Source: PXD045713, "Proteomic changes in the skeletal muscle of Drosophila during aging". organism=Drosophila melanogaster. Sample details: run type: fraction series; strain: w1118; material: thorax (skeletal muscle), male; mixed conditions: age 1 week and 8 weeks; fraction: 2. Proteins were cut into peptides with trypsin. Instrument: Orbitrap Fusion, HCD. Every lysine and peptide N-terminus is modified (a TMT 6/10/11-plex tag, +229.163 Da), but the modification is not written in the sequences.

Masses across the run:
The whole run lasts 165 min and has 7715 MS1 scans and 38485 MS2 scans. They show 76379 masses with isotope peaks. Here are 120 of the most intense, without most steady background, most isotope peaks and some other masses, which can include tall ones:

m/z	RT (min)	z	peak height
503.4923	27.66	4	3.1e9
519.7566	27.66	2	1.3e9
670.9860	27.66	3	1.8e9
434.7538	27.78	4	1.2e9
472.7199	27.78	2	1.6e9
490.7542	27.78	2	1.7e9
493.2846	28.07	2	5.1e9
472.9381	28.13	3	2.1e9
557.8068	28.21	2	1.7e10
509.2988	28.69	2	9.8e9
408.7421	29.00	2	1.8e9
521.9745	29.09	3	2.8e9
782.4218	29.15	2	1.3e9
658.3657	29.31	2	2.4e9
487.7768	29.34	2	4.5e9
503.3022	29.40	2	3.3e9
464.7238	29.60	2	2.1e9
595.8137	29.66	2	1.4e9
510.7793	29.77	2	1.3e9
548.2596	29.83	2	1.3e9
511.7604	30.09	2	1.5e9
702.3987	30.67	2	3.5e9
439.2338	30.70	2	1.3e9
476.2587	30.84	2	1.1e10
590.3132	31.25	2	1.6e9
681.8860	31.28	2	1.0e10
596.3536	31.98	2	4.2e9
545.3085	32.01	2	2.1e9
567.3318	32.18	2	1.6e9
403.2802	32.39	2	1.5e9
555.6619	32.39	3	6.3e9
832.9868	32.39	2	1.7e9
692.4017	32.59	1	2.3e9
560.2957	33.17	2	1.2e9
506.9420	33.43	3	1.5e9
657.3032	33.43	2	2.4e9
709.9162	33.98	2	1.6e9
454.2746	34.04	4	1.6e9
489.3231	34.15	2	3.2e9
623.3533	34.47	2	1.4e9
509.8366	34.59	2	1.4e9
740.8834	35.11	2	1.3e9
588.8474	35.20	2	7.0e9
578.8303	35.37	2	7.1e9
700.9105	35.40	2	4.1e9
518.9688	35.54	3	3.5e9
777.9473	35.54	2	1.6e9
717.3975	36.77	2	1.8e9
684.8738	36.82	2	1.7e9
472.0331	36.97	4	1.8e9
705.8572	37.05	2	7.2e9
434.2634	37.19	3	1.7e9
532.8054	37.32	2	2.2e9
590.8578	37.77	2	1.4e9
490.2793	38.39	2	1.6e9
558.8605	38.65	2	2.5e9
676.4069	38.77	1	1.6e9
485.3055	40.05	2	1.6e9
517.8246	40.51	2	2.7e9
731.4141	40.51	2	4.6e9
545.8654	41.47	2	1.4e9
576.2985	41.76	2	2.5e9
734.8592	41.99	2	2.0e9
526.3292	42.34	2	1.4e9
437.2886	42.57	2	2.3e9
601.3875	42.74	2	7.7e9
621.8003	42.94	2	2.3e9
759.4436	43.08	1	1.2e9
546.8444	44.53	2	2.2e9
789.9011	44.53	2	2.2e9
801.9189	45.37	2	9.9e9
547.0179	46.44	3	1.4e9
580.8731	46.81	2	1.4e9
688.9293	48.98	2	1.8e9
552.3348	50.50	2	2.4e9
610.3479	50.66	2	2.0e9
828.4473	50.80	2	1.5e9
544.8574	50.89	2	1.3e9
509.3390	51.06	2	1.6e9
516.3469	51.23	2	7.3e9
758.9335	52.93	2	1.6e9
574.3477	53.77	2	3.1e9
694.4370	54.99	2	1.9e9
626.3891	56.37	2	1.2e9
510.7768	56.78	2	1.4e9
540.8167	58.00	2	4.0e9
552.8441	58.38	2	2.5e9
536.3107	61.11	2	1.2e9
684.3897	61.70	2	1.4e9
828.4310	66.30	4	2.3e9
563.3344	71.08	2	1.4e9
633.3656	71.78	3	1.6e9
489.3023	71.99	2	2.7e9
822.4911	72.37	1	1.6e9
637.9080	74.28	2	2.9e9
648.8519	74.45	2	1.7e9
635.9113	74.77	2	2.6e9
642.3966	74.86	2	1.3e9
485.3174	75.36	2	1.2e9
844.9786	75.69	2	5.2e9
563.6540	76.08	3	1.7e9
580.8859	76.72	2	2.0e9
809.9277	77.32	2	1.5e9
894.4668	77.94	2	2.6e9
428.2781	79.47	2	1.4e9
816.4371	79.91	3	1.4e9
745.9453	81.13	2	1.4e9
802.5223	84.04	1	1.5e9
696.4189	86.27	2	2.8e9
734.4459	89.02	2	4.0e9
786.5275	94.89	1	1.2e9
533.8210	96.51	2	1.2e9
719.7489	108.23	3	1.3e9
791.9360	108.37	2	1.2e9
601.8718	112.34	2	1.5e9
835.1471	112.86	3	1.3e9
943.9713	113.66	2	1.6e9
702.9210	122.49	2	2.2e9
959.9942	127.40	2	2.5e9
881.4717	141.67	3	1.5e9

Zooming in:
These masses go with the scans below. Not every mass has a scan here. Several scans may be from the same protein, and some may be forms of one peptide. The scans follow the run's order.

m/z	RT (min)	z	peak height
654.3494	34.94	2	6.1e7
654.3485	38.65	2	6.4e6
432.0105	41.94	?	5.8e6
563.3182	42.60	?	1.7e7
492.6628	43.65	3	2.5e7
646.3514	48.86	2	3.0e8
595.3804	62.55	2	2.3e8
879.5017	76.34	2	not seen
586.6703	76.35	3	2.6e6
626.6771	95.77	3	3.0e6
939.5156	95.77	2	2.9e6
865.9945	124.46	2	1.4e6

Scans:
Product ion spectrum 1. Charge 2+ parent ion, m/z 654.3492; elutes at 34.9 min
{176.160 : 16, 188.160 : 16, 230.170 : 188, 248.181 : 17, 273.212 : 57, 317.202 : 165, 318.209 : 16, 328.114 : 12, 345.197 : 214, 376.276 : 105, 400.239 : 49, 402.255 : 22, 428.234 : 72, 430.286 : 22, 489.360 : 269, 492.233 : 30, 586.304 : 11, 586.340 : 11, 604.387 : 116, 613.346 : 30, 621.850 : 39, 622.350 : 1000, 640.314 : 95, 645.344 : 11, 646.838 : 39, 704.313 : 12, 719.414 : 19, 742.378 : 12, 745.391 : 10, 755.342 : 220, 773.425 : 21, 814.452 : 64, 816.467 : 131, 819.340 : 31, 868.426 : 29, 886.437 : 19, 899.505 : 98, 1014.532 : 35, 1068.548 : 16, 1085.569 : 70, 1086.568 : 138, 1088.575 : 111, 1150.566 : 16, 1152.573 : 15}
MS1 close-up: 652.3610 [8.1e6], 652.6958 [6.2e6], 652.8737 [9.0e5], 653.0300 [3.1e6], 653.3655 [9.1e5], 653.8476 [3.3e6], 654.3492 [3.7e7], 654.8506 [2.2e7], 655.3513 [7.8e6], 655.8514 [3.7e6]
Labelled peaks: tag ion (230.17), a1 (317.20), internal PDD (328.11), b1 (345.20), y1 (376.28), b2-64 (428.23), y2 (489.36), b2 (492.23), y3 (604.39), prec-64^2 (622.35), b4-64 (640.31), prec-18^2 (645.34), b4 (704.31), y4 (719.41), b5-64 (755.34), y5 (816.47), b5 (819.34), b6-64 (868.43), y6-64 (899.51)
ID: DM[Oxidation]PDDLK
Certainty: firm

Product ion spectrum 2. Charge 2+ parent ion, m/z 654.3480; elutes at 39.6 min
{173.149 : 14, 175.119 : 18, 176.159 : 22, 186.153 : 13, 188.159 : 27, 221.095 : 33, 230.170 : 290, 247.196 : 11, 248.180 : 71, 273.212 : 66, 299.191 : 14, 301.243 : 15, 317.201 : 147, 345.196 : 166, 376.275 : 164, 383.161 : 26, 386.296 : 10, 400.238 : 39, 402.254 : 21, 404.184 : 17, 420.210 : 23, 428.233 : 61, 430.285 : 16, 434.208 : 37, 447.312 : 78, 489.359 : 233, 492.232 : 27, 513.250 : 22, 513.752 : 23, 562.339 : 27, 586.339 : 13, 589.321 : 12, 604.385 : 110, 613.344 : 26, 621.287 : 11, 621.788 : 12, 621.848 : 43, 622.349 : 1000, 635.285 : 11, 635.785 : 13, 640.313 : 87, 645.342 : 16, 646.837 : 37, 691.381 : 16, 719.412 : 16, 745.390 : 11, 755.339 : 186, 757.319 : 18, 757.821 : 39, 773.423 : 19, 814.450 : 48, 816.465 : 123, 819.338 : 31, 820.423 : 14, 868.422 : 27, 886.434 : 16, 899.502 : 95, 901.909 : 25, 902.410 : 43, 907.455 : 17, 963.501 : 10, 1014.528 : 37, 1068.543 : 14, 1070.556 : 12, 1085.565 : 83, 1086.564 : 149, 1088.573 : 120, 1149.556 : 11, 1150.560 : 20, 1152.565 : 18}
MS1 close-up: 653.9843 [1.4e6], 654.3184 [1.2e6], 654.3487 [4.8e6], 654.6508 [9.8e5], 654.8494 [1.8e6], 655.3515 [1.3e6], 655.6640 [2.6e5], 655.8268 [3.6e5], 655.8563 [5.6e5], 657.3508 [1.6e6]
The same precursor as scan 1, but 5 min later. The peaks in common include scan 1's b1, b2, b5, y1, y2, y3, y4 and y5.
Labelled peaks: tag ion (230.17), a1 (317.20), b1 (345.20), y1 (376.28), b2-64 (428.23), y2 (489.36), b2 (492.23), y3 (604.39), prec-64^2 (622.35), b4-64 (640.31), prec-18^2 (645.34), y4 (719.41), b5-64 (755.34), y5 (816.47), b5 (819.34), b6-64 (868.42), y6-64 (899.50), y6 (963.50)
ID: DM[Oxidation]PDDLK
Certainty: firm

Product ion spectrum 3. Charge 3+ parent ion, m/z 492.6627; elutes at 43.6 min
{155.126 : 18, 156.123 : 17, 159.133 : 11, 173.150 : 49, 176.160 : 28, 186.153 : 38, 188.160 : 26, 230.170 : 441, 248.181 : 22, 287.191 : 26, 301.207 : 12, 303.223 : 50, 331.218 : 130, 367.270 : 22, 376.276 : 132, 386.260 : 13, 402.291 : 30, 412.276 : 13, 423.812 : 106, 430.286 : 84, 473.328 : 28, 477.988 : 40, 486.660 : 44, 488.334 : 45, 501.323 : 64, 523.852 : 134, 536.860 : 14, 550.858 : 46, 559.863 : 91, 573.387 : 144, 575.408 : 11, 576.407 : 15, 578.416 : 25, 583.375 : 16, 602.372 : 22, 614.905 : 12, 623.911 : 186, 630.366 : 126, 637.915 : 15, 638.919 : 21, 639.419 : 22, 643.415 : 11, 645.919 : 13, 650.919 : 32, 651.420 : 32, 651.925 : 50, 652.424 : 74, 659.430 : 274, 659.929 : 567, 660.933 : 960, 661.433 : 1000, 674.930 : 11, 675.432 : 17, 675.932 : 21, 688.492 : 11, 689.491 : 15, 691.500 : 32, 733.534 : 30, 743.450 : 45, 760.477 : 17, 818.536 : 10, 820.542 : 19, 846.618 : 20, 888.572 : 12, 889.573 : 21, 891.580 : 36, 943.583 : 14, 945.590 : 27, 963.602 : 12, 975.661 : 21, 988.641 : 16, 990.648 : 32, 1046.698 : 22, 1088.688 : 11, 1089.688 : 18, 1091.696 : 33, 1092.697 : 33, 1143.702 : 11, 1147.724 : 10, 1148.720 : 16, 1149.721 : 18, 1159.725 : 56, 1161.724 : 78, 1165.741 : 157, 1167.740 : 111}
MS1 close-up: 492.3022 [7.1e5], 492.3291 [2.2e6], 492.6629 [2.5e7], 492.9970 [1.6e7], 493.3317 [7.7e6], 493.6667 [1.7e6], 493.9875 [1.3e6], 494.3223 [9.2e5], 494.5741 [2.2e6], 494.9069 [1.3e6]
Labelled peaks: tag ion (230.17), a1 (303.22), b1 (331.22), y2^2 (367.27), y1 (376.28), a2 (402.29), b2-18 (412.28), y3^2 (423.81), b2 (430.29), a3 (473.33), prec-18^3 (486.66), y4^2 (488.33), b3 (501.32), y5^2 (523.85), b6^2 (550.86), y6^2 (573.39), a4 (602.37), b4 (630.37), y2 (733.53), b5 (743.45), y3 (846.62), y4 (975.66), y5 (1046.70)
ID: TVAELKK
Certainty: firm

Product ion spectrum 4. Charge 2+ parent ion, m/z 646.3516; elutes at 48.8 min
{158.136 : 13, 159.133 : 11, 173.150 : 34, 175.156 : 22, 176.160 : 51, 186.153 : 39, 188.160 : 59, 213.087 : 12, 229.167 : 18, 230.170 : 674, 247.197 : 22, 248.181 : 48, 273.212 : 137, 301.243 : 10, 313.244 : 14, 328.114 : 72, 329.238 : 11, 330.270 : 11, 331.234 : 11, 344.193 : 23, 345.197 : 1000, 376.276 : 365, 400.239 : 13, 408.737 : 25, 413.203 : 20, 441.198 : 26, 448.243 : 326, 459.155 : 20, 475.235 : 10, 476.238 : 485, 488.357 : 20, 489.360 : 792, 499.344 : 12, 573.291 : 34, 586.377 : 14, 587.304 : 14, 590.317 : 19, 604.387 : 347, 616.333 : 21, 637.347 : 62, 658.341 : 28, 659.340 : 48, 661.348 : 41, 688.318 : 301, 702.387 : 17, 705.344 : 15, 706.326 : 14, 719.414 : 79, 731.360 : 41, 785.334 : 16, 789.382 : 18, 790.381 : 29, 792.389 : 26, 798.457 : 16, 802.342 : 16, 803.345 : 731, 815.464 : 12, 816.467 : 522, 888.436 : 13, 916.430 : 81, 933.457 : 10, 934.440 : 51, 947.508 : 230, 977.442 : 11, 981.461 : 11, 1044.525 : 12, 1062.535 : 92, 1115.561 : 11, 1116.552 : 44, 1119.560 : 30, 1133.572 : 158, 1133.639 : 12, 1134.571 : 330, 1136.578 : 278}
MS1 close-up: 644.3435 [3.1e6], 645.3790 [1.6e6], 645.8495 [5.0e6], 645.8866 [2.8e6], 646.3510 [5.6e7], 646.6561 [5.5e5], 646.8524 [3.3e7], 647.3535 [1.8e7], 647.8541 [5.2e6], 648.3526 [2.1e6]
Against scan 2, the neutral mass is about 15.99 Da lighter. Recurring here: that scan's b1, y1, y2, y3, y4 and y5. Shifted by that mass: that scan's b2 to 476.24, b5 to 803.35, y6 to 947.51.
Labelled peaks: internal PD (213.09), tag ion (230.17), internal PDD (328.11), b1 (345.20), y1 (376.28), y5^2 (408.74), internal PDDL (441.20), a2 (448.24), internal MPDD (459.16), b2 (476.24), y2 (489.36), b3 (573.29), y3-18 (586.38), y3 (604.39), prec-18^2 (637.35), b4 (688.32), y4-17 (702.39), y4 (719.41), b5-18 (785.33), y5-18 (798.46), b5 (803.35), y5 (816.47), a6 (888.44), b6 (916.43), y6 (947.51)
ID: DMPDDLK
Certainty: firm

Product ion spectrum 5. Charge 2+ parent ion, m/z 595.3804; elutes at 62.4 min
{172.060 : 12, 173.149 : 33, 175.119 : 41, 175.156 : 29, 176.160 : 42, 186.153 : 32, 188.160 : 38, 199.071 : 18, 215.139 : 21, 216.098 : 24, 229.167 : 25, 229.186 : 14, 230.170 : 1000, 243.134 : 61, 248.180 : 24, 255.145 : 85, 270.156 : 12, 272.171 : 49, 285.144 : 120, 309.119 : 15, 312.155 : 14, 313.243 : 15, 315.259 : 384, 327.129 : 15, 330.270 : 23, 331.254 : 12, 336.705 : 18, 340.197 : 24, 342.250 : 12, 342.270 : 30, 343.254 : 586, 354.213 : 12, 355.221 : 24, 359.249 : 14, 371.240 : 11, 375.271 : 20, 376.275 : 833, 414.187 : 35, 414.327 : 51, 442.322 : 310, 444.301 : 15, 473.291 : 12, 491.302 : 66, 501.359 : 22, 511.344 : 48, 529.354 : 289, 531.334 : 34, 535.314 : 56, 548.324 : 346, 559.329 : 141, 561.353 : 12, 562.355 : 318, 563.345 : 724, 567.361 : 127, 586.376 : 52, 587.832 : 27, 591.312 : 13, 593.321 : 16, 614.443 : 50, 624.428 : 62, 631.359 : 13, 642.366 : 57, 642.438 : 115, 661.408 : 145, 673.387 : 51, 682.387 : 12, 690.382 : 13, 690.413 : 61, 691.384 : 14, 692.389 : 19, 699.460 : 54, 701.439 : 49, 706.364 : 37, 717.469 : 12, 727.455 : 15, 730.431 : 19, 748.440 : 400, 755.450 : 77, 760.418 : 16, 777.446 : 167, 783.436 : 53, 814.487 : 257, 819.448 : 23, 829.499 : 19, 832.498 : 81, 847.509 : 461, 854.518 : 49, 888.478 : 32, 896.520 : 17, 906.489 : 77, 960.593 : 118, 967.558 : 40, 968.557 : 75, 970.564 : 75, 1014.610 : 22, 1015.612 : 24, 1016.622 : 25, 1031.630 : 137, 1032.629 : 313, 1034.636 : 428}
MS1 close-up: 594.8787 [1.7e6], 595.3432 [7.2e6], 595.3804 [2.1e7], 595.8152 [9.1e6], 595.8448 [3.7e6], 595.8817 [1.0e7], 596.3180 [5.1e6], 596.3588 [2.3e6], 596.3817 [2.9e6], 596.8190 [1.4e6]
Labelled peaks: tag ion (230.17), a1 (315.26), b1 (343.25), y1-17 (359.25), y1 (376.28), a2 (414.33), b2 (442.32), y2-18 (473.29), y2 (491.30), a3 (501.36), b3-18 (511.34), b3 (529.35), b4 (586.38), y4 (661.41), b5 (699.46), y5-18 (730.43), y5 (748.44), b6 (814.49), y6-18 (829.50), y6 (847.51)
ID: IVSGLDK
Certainty: speculative
Likely co-fragmented peptide: ITDM[Oxidation]IVPR/2 at m/z 595.34, with y1 (175.12), y2 (272.17), y3 (371.24), b2 (444.30), b3 (559.33), y5 (631.36), b4 (706.36), b5 (819.45)

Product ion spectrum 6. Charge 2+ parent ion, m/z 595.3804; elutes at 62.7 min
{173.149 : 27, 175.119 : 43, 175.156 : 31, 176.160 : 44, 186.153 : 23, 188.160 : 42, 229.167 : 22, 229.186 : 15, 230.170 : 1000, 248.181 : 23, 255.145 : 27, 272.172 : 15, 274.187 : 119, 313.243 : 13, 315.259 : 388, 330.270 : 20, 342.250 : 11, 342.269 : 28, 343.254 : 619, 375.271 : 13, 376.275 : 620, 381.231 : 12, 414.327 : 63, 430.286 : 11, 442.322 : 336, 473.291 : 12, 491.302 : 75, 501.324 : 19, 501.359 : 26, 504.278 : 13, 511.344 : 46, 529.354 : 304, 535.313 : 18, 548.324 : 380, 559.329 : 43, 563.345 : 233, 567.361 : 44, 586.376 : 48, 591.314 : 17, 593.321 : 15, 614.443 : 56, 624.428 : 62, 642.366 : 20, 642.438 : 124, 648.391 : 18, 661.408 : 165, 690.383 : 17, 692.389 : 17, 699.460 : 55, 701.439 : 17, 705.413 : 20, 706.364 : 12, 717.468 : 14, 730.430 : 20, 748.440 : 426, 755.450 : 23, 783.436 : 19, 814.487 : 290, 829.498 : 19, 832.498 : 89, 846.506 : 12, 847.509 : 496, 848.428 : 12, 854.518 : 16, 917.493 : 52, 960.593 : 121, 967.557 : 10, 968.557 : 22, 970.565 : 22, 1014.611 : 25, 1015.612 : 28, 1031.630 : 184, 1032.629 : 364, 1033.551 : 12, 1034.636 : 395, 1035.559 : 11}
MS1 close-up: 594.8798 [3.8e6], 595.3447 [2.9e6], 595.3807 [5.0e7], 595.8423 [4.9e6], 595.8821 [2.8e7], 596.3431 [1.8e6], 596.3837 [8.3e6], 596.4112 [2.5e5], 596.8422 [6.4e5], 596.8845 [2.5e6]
Labelled peaks: tag ion (230.17), a1 (315.26), b1 (343.25), y1 (376.28), b2 (430.29), y2-18 (473.29), y2 (491.30), a3 (501.36), b3-18 (511.34), b3 (529.35), b4 (586.38), y4 (661.41), b5 (699.46), b6 (814.49), y6-18 (829.50), y6 (847.51)
ID: ISVGLDK
Certainty: fair

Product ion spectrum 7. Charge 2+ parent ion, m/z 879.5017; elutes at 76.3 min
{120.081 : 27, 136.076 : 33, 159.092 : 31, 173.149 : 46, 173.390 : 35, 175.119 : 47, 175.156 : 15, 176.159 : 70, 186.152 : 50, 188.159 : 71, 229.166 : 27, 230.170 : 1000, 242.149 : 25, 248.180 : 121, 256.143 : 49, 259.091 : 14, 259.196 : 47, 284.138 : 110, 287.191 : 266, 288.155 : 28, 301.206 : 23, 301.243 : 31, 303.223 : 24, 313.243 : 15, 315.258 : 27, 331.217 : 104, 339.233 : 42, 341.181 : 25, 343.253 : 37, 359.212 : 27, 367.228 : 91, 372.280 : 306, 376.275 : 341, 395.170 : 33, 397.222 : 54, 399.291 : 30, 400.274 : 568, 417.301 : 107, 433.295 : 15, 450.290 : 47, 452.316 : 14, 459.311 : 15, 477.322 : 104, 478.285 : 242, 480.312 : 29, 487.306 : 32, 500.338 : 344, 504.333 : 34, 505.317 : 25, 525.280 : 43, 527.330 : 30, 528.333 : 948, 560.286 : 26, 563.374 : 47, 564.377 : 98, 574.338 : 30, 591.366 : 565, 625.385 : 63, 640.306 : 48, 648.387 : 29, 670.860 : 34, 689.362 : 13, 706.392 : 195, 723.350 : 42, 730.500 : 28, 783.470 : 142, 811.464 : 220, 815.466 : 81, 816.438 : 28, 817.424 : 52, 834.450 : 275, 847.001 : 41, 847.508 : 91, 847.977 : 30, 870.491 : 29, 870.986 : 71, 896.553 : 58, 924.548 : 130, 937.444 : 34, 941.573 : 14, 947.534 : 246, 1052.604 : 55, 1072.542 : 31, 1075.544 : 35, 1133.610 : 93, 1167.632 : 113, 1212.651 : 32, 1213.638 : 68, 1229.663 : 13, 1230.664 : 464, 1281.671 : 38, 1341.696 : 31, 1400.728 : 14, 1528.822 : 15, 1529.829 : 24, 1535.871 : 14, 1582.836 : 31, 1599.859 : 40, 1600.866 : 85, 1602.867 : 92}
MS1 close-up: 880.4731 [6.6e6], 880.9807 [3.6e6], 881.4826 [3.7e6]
Labelled peaks: immonium W (159.09), tag ion (230.17), internal LQ (242.15), internal PW-28 (256.14), a1 (259.20), internal PW (284.14), b1 (287.19), a2 (372.28), y1 (376.28), internal PWL (397.22), b2 (400.27), y2-18 (459.31), y2 (477.32), a3 (500.34), internal LQPW (525.28), b3 (528.33), y3-17 (574.34), y3 (591.37), b4 (625.39), internal PWLQD (640.31), y9-18^2 (670.86), y4-17 (689.36), y4 (706.39), a5 (783.47), b5 (811.46), y5-18 (816.44), y5-17 (817.42), y5 (834.45), prec-18^2 (870.49), prec-17^2 (870.99), a6 (896.55), b6 (924.55), y6 (947.53), b7 (1052.60), y7 (1133.61), b8 (1167.63), y8-18 (1212.65), y8-17 (1213.64), y8 (1230.66), b9 (1281.67), y9-17 (1341.70)
ID: GLQPWLQDNTK
Certainty: firm

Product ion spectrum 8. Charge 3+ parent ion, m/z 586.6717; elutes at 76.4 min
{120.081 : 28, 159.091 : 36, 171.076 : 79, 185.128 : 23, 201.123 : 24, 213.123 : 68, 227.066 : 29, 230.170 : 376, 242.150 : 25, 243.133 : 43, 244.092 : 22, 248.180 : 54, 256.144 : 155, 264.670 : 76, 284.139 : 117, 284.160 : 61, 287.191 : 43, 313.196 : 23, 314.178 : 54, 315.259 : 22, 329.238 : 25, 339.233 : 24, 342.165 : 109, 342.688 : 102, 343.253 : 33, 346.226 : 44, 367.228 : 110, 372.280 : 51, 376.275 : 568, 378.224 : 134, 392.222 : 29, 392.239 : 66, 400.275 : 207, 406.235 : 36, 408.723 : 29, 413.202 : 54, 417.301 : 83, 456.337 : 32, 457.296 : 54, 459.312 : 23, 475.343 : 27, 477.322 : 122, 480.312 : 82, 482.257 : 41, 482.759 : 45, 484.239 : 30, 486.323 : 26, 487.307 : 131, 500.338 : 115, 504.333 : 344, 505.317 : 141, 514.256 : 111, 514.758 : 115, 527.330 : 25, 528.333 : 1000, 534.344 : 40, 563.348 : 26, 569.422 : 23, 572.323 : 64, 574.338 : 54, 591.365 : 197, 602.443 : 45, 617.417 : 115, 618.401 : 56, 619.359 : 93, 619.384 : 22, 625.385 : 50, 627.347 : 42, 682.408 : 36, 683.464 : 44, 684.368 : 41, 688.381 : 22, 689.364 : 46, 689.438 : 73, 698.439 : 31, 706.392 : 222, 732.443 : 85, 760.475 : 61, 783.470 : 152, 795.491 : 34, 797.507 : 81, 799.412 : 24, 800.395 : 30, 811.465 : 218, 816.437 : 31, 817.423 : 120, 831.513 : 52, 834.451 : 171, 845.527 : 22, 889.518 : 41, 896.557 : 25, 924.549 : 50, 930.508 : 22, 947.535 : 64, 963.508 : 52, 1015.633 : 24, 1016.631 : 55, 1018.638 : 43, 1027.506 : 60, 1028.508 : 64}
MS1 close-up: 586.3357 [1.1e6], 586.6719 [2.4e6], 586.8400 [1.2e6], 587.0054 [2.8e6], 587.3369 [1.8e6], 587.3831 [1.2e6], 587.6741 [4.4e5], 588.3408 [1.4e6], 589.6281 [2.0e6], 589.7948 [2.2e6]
The same neutral mass as scan 7, at another charge and at about the same time. The peaks in common include that scan's b5, b6, y1, y2, y3, y4, y5 and y6.
Labelled peaks: immonium W (159.09), tag ion (230.17), internal LQ (242.15), internal QD (244.09), internal PW-28 (256.14), internal PW (284.14), b1 (287.19), a2 (372.28), y1 (376.28), b2 (400.28), y5-18^2 (408.72), y2-18 (459.31), y2 (477.32), a3 (500.34), b3 (528.33), y3-17 (574.34), y3 (591.37), b4 (625.39), y4-18 (688.38), y4-17 (689.36), y4 (706.39), a5 (783.47), b5 (811.47), y5-18 (816.44), y5-17 (817.42), y5 (834.45), a6 (896.56), b6 (924.55), y6-17 (930.51), y6 (947.54)
ID: GLQPWLQDNTK
Certainty: firm
Likely co-fragmented peptide: HLM[Oxidation]GVEDLLQK/3 at m/z 586.34, with b2 (480.31), y2 (504.33), y3 (617.42), b3 (627.35), b4 (684.37), y5 (845.53), b7 (1027.51)

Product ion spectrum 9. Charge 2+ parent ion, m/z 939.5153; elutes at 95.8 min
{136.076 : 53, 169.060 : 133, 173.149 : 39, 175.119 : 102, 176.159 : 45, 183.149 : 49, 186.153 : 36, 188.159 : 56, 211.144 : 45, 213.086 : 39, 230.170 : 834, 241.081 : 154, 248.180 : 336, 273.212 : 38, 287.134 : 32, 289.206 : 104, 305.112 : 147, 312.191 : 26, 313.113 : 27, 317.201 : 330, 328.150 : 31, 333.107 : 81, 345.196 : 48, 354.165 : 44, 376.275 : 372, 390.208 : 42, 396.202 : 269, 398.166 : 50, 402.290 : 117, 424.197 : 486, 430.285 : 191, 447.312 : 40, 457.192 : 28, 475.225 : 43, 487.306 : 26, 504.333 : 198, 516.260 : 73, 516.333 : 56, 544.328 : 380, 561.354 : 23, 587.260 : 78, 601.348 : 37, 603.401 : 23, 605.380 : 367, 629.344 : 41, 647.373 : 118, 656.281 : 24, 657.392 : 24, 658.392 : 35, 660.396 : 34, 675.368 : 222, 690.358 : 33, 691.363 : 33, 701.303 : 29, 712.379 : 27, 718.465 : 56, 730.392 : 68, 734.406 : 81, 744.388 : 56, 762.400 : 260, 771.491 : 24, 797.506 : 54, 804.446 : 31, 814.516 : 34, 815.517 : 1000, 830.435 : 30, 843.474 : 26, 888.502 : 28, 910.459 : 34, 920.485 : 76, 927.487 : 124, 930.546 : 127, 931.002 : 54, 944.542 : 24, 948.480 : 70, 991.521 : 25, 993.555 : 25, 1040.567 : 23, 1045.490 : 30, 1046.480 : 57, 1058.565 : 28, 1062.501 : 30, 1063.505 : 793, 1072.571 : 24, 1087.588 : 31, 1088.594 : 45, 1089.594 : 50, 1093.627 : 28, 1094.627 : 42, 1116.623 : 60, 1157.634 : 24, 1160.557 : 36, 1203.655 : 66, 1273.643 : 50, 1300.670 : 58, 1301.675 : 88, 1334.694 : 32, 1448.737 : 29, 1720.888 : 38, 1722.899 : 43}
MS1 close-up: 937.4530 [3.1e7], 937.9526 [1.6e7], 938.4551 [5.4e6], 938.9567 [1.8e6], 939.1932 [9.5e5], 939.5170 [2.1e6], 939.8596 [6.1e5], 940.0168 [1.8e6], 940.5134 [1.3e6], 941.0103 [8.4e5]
Labelled peaks: internal PI-28 (183.15), internal PI (211.14), internal DP (213.09), tag ion (230.17), a1 (289.21), internal PIT (312.19), b1 (317.20), y1 (376.28), a2 (402.29), b2 (430.29), y2-17 (487.31), y2 (504.33), a3 (516.33), b3 (544.33), y3 (605.38), a4 (647.37), b4 (675.37), y4 (718.47), a5 (734.41), b5-18 (744.39), b5 (762.40), y5-18 (797.51), y5 (815.52), a6 (920.49), y6 (930.55), prec-17^2 (931.00), b6 (948.48), b7-18 (1045.49), b7-17 (1046.48), b7 (1063.51), y7 (1116.62), b8 (1160.56), y8 (1203.66), b9 (1273.64), y9 (1334.69), y10 (1448.74)
ID: SINMSWDPITQK
Certainty: firm

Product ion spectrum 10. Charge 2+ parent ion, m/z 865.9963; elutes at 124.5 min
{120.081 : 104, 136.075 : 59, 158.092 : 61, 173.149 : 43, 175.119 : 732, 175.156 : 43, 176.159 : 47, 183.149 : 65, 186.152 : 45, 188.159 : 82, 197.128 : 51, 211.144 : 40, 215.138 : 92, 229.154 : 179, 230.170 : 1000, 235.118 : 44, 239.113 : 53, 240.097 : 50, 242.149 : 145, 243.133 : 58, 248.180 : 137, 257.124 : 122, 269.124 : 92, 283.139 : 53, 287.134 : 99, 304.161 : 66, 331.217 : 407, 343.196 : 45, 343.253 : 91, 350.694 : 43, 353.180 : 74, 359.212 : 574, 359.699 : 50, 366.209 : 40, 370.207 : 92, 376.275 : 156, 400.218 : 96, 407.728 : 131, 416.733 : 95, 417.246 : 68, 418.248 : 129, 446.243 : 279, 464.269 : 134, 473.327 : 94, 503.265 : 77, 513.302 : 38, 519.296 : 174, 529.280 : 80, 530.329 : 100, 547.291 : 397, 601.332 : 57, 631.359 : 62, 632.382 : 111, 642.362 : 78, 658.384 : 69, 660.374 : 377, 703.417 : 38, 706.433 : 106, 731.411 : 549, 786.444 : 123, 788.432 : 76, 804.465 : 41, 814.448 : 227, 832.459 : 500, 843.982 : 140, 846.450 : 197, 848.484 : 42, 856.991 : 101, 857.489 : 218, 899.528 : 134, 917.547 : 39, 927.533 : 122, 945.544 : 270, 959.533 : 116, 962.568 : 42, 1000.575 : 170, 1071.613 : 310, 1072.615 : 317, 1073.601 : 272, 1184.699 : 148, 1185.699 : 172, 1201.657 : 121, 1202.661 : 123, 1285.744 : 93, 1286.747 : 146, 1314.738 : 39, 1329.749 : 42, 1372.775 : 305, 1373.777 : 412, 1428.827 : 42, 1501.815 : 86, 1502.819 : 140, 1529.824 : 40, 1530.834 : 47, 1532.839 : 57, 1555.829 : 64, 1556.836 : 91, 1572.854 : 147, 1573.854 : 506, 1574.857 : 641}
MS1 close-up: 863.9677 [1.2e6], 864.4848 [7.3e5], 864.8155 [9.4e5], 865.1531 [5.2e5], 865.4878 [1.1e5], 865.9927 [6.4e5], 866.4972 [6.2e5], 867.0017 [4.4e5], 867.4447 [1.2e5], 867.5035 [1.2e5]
Labelled peaks: y1-17 (158.09), y1 (175.12), internal TL-18 (197.13), internal TL (215.14), tag ion (230.17), internal LQ (242.15), internal LE (243.13), internal QQ (257.12), y2-17 (287.13), y2 (304.16), a1 (331.22), internal TLQ (343.20), b1 (359.21), internal LQQ (370.21), y3-17 (400.22), y3 (417.25), a2 (418.25), b2 (446.24), y4-17 (513.30), a3 (519.30), b3-18 (529.28), y4 (530.33), b3 (547.29), a4 (632.38), b4-18 (642.36), y5 (658.38), b4 (660.37), a5 (703.42), b5 (731.41), y6 (786.44), a6 (804.47), b6-18 (814.45), b6 (832.46), prec-18^2 (856.99), y7 (899.53), a7 (917.55), b7-18 (927.53), b7 (945.54), y8 (1000.58), y9 (1071.61), y9+i (1072.62), b8 (1073.60), y10 (1184.70), y10+i (1185.70), b9 (1201.66), b9+i (1202.66), y11 (1285.74), a10 (1286.75), b10 (1314.74), y12 (1372.78), y12+i (1373.78)
ID: ESTLATLQQLLER
Certainty: firm

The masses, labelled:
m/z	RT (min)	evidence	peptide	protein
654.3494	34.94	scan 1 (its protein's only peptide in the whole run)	DM[Oxidation]PDDLK	nrv1 (rests on one peptide)
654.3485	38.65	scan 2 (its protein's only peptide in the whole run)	DM[Oxidation]PDDLK	nrv1 (rests on one peptide)
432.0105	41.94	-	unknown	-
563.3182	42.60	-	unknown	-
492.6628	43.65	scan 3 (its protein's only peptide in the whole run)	TVAELKK	Protein disulfide-isomerase (Q9TWZ1) (rests on one peptide)
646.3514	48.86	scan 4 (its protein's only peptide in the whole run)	DMPDDLK	nrv1 (rests on one peptide)
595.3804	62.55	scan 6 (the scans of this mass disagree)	ISVGLDK (uncertain)	Hcs, if the peptide is right
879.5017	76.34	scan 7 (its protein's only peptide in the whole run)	GLQPWLQDNTK	LD11139p (Q8MRJ2) (rests on one peptide)
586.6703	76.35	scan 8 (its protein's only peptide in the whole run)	GLQPWLQDNTK	LD11139p (Q8MRJ2) (rests on one peptide)
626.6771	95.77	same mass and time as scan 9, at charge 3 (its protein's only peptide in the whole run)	SINMSWDPITQK	hfp (rests on one peptide)
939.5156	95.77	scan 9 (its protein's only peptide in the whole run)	SINMSWDPITQK	hfp (rests on one peptide)
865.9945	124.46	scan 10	ESTLATLQQLLER	Hcs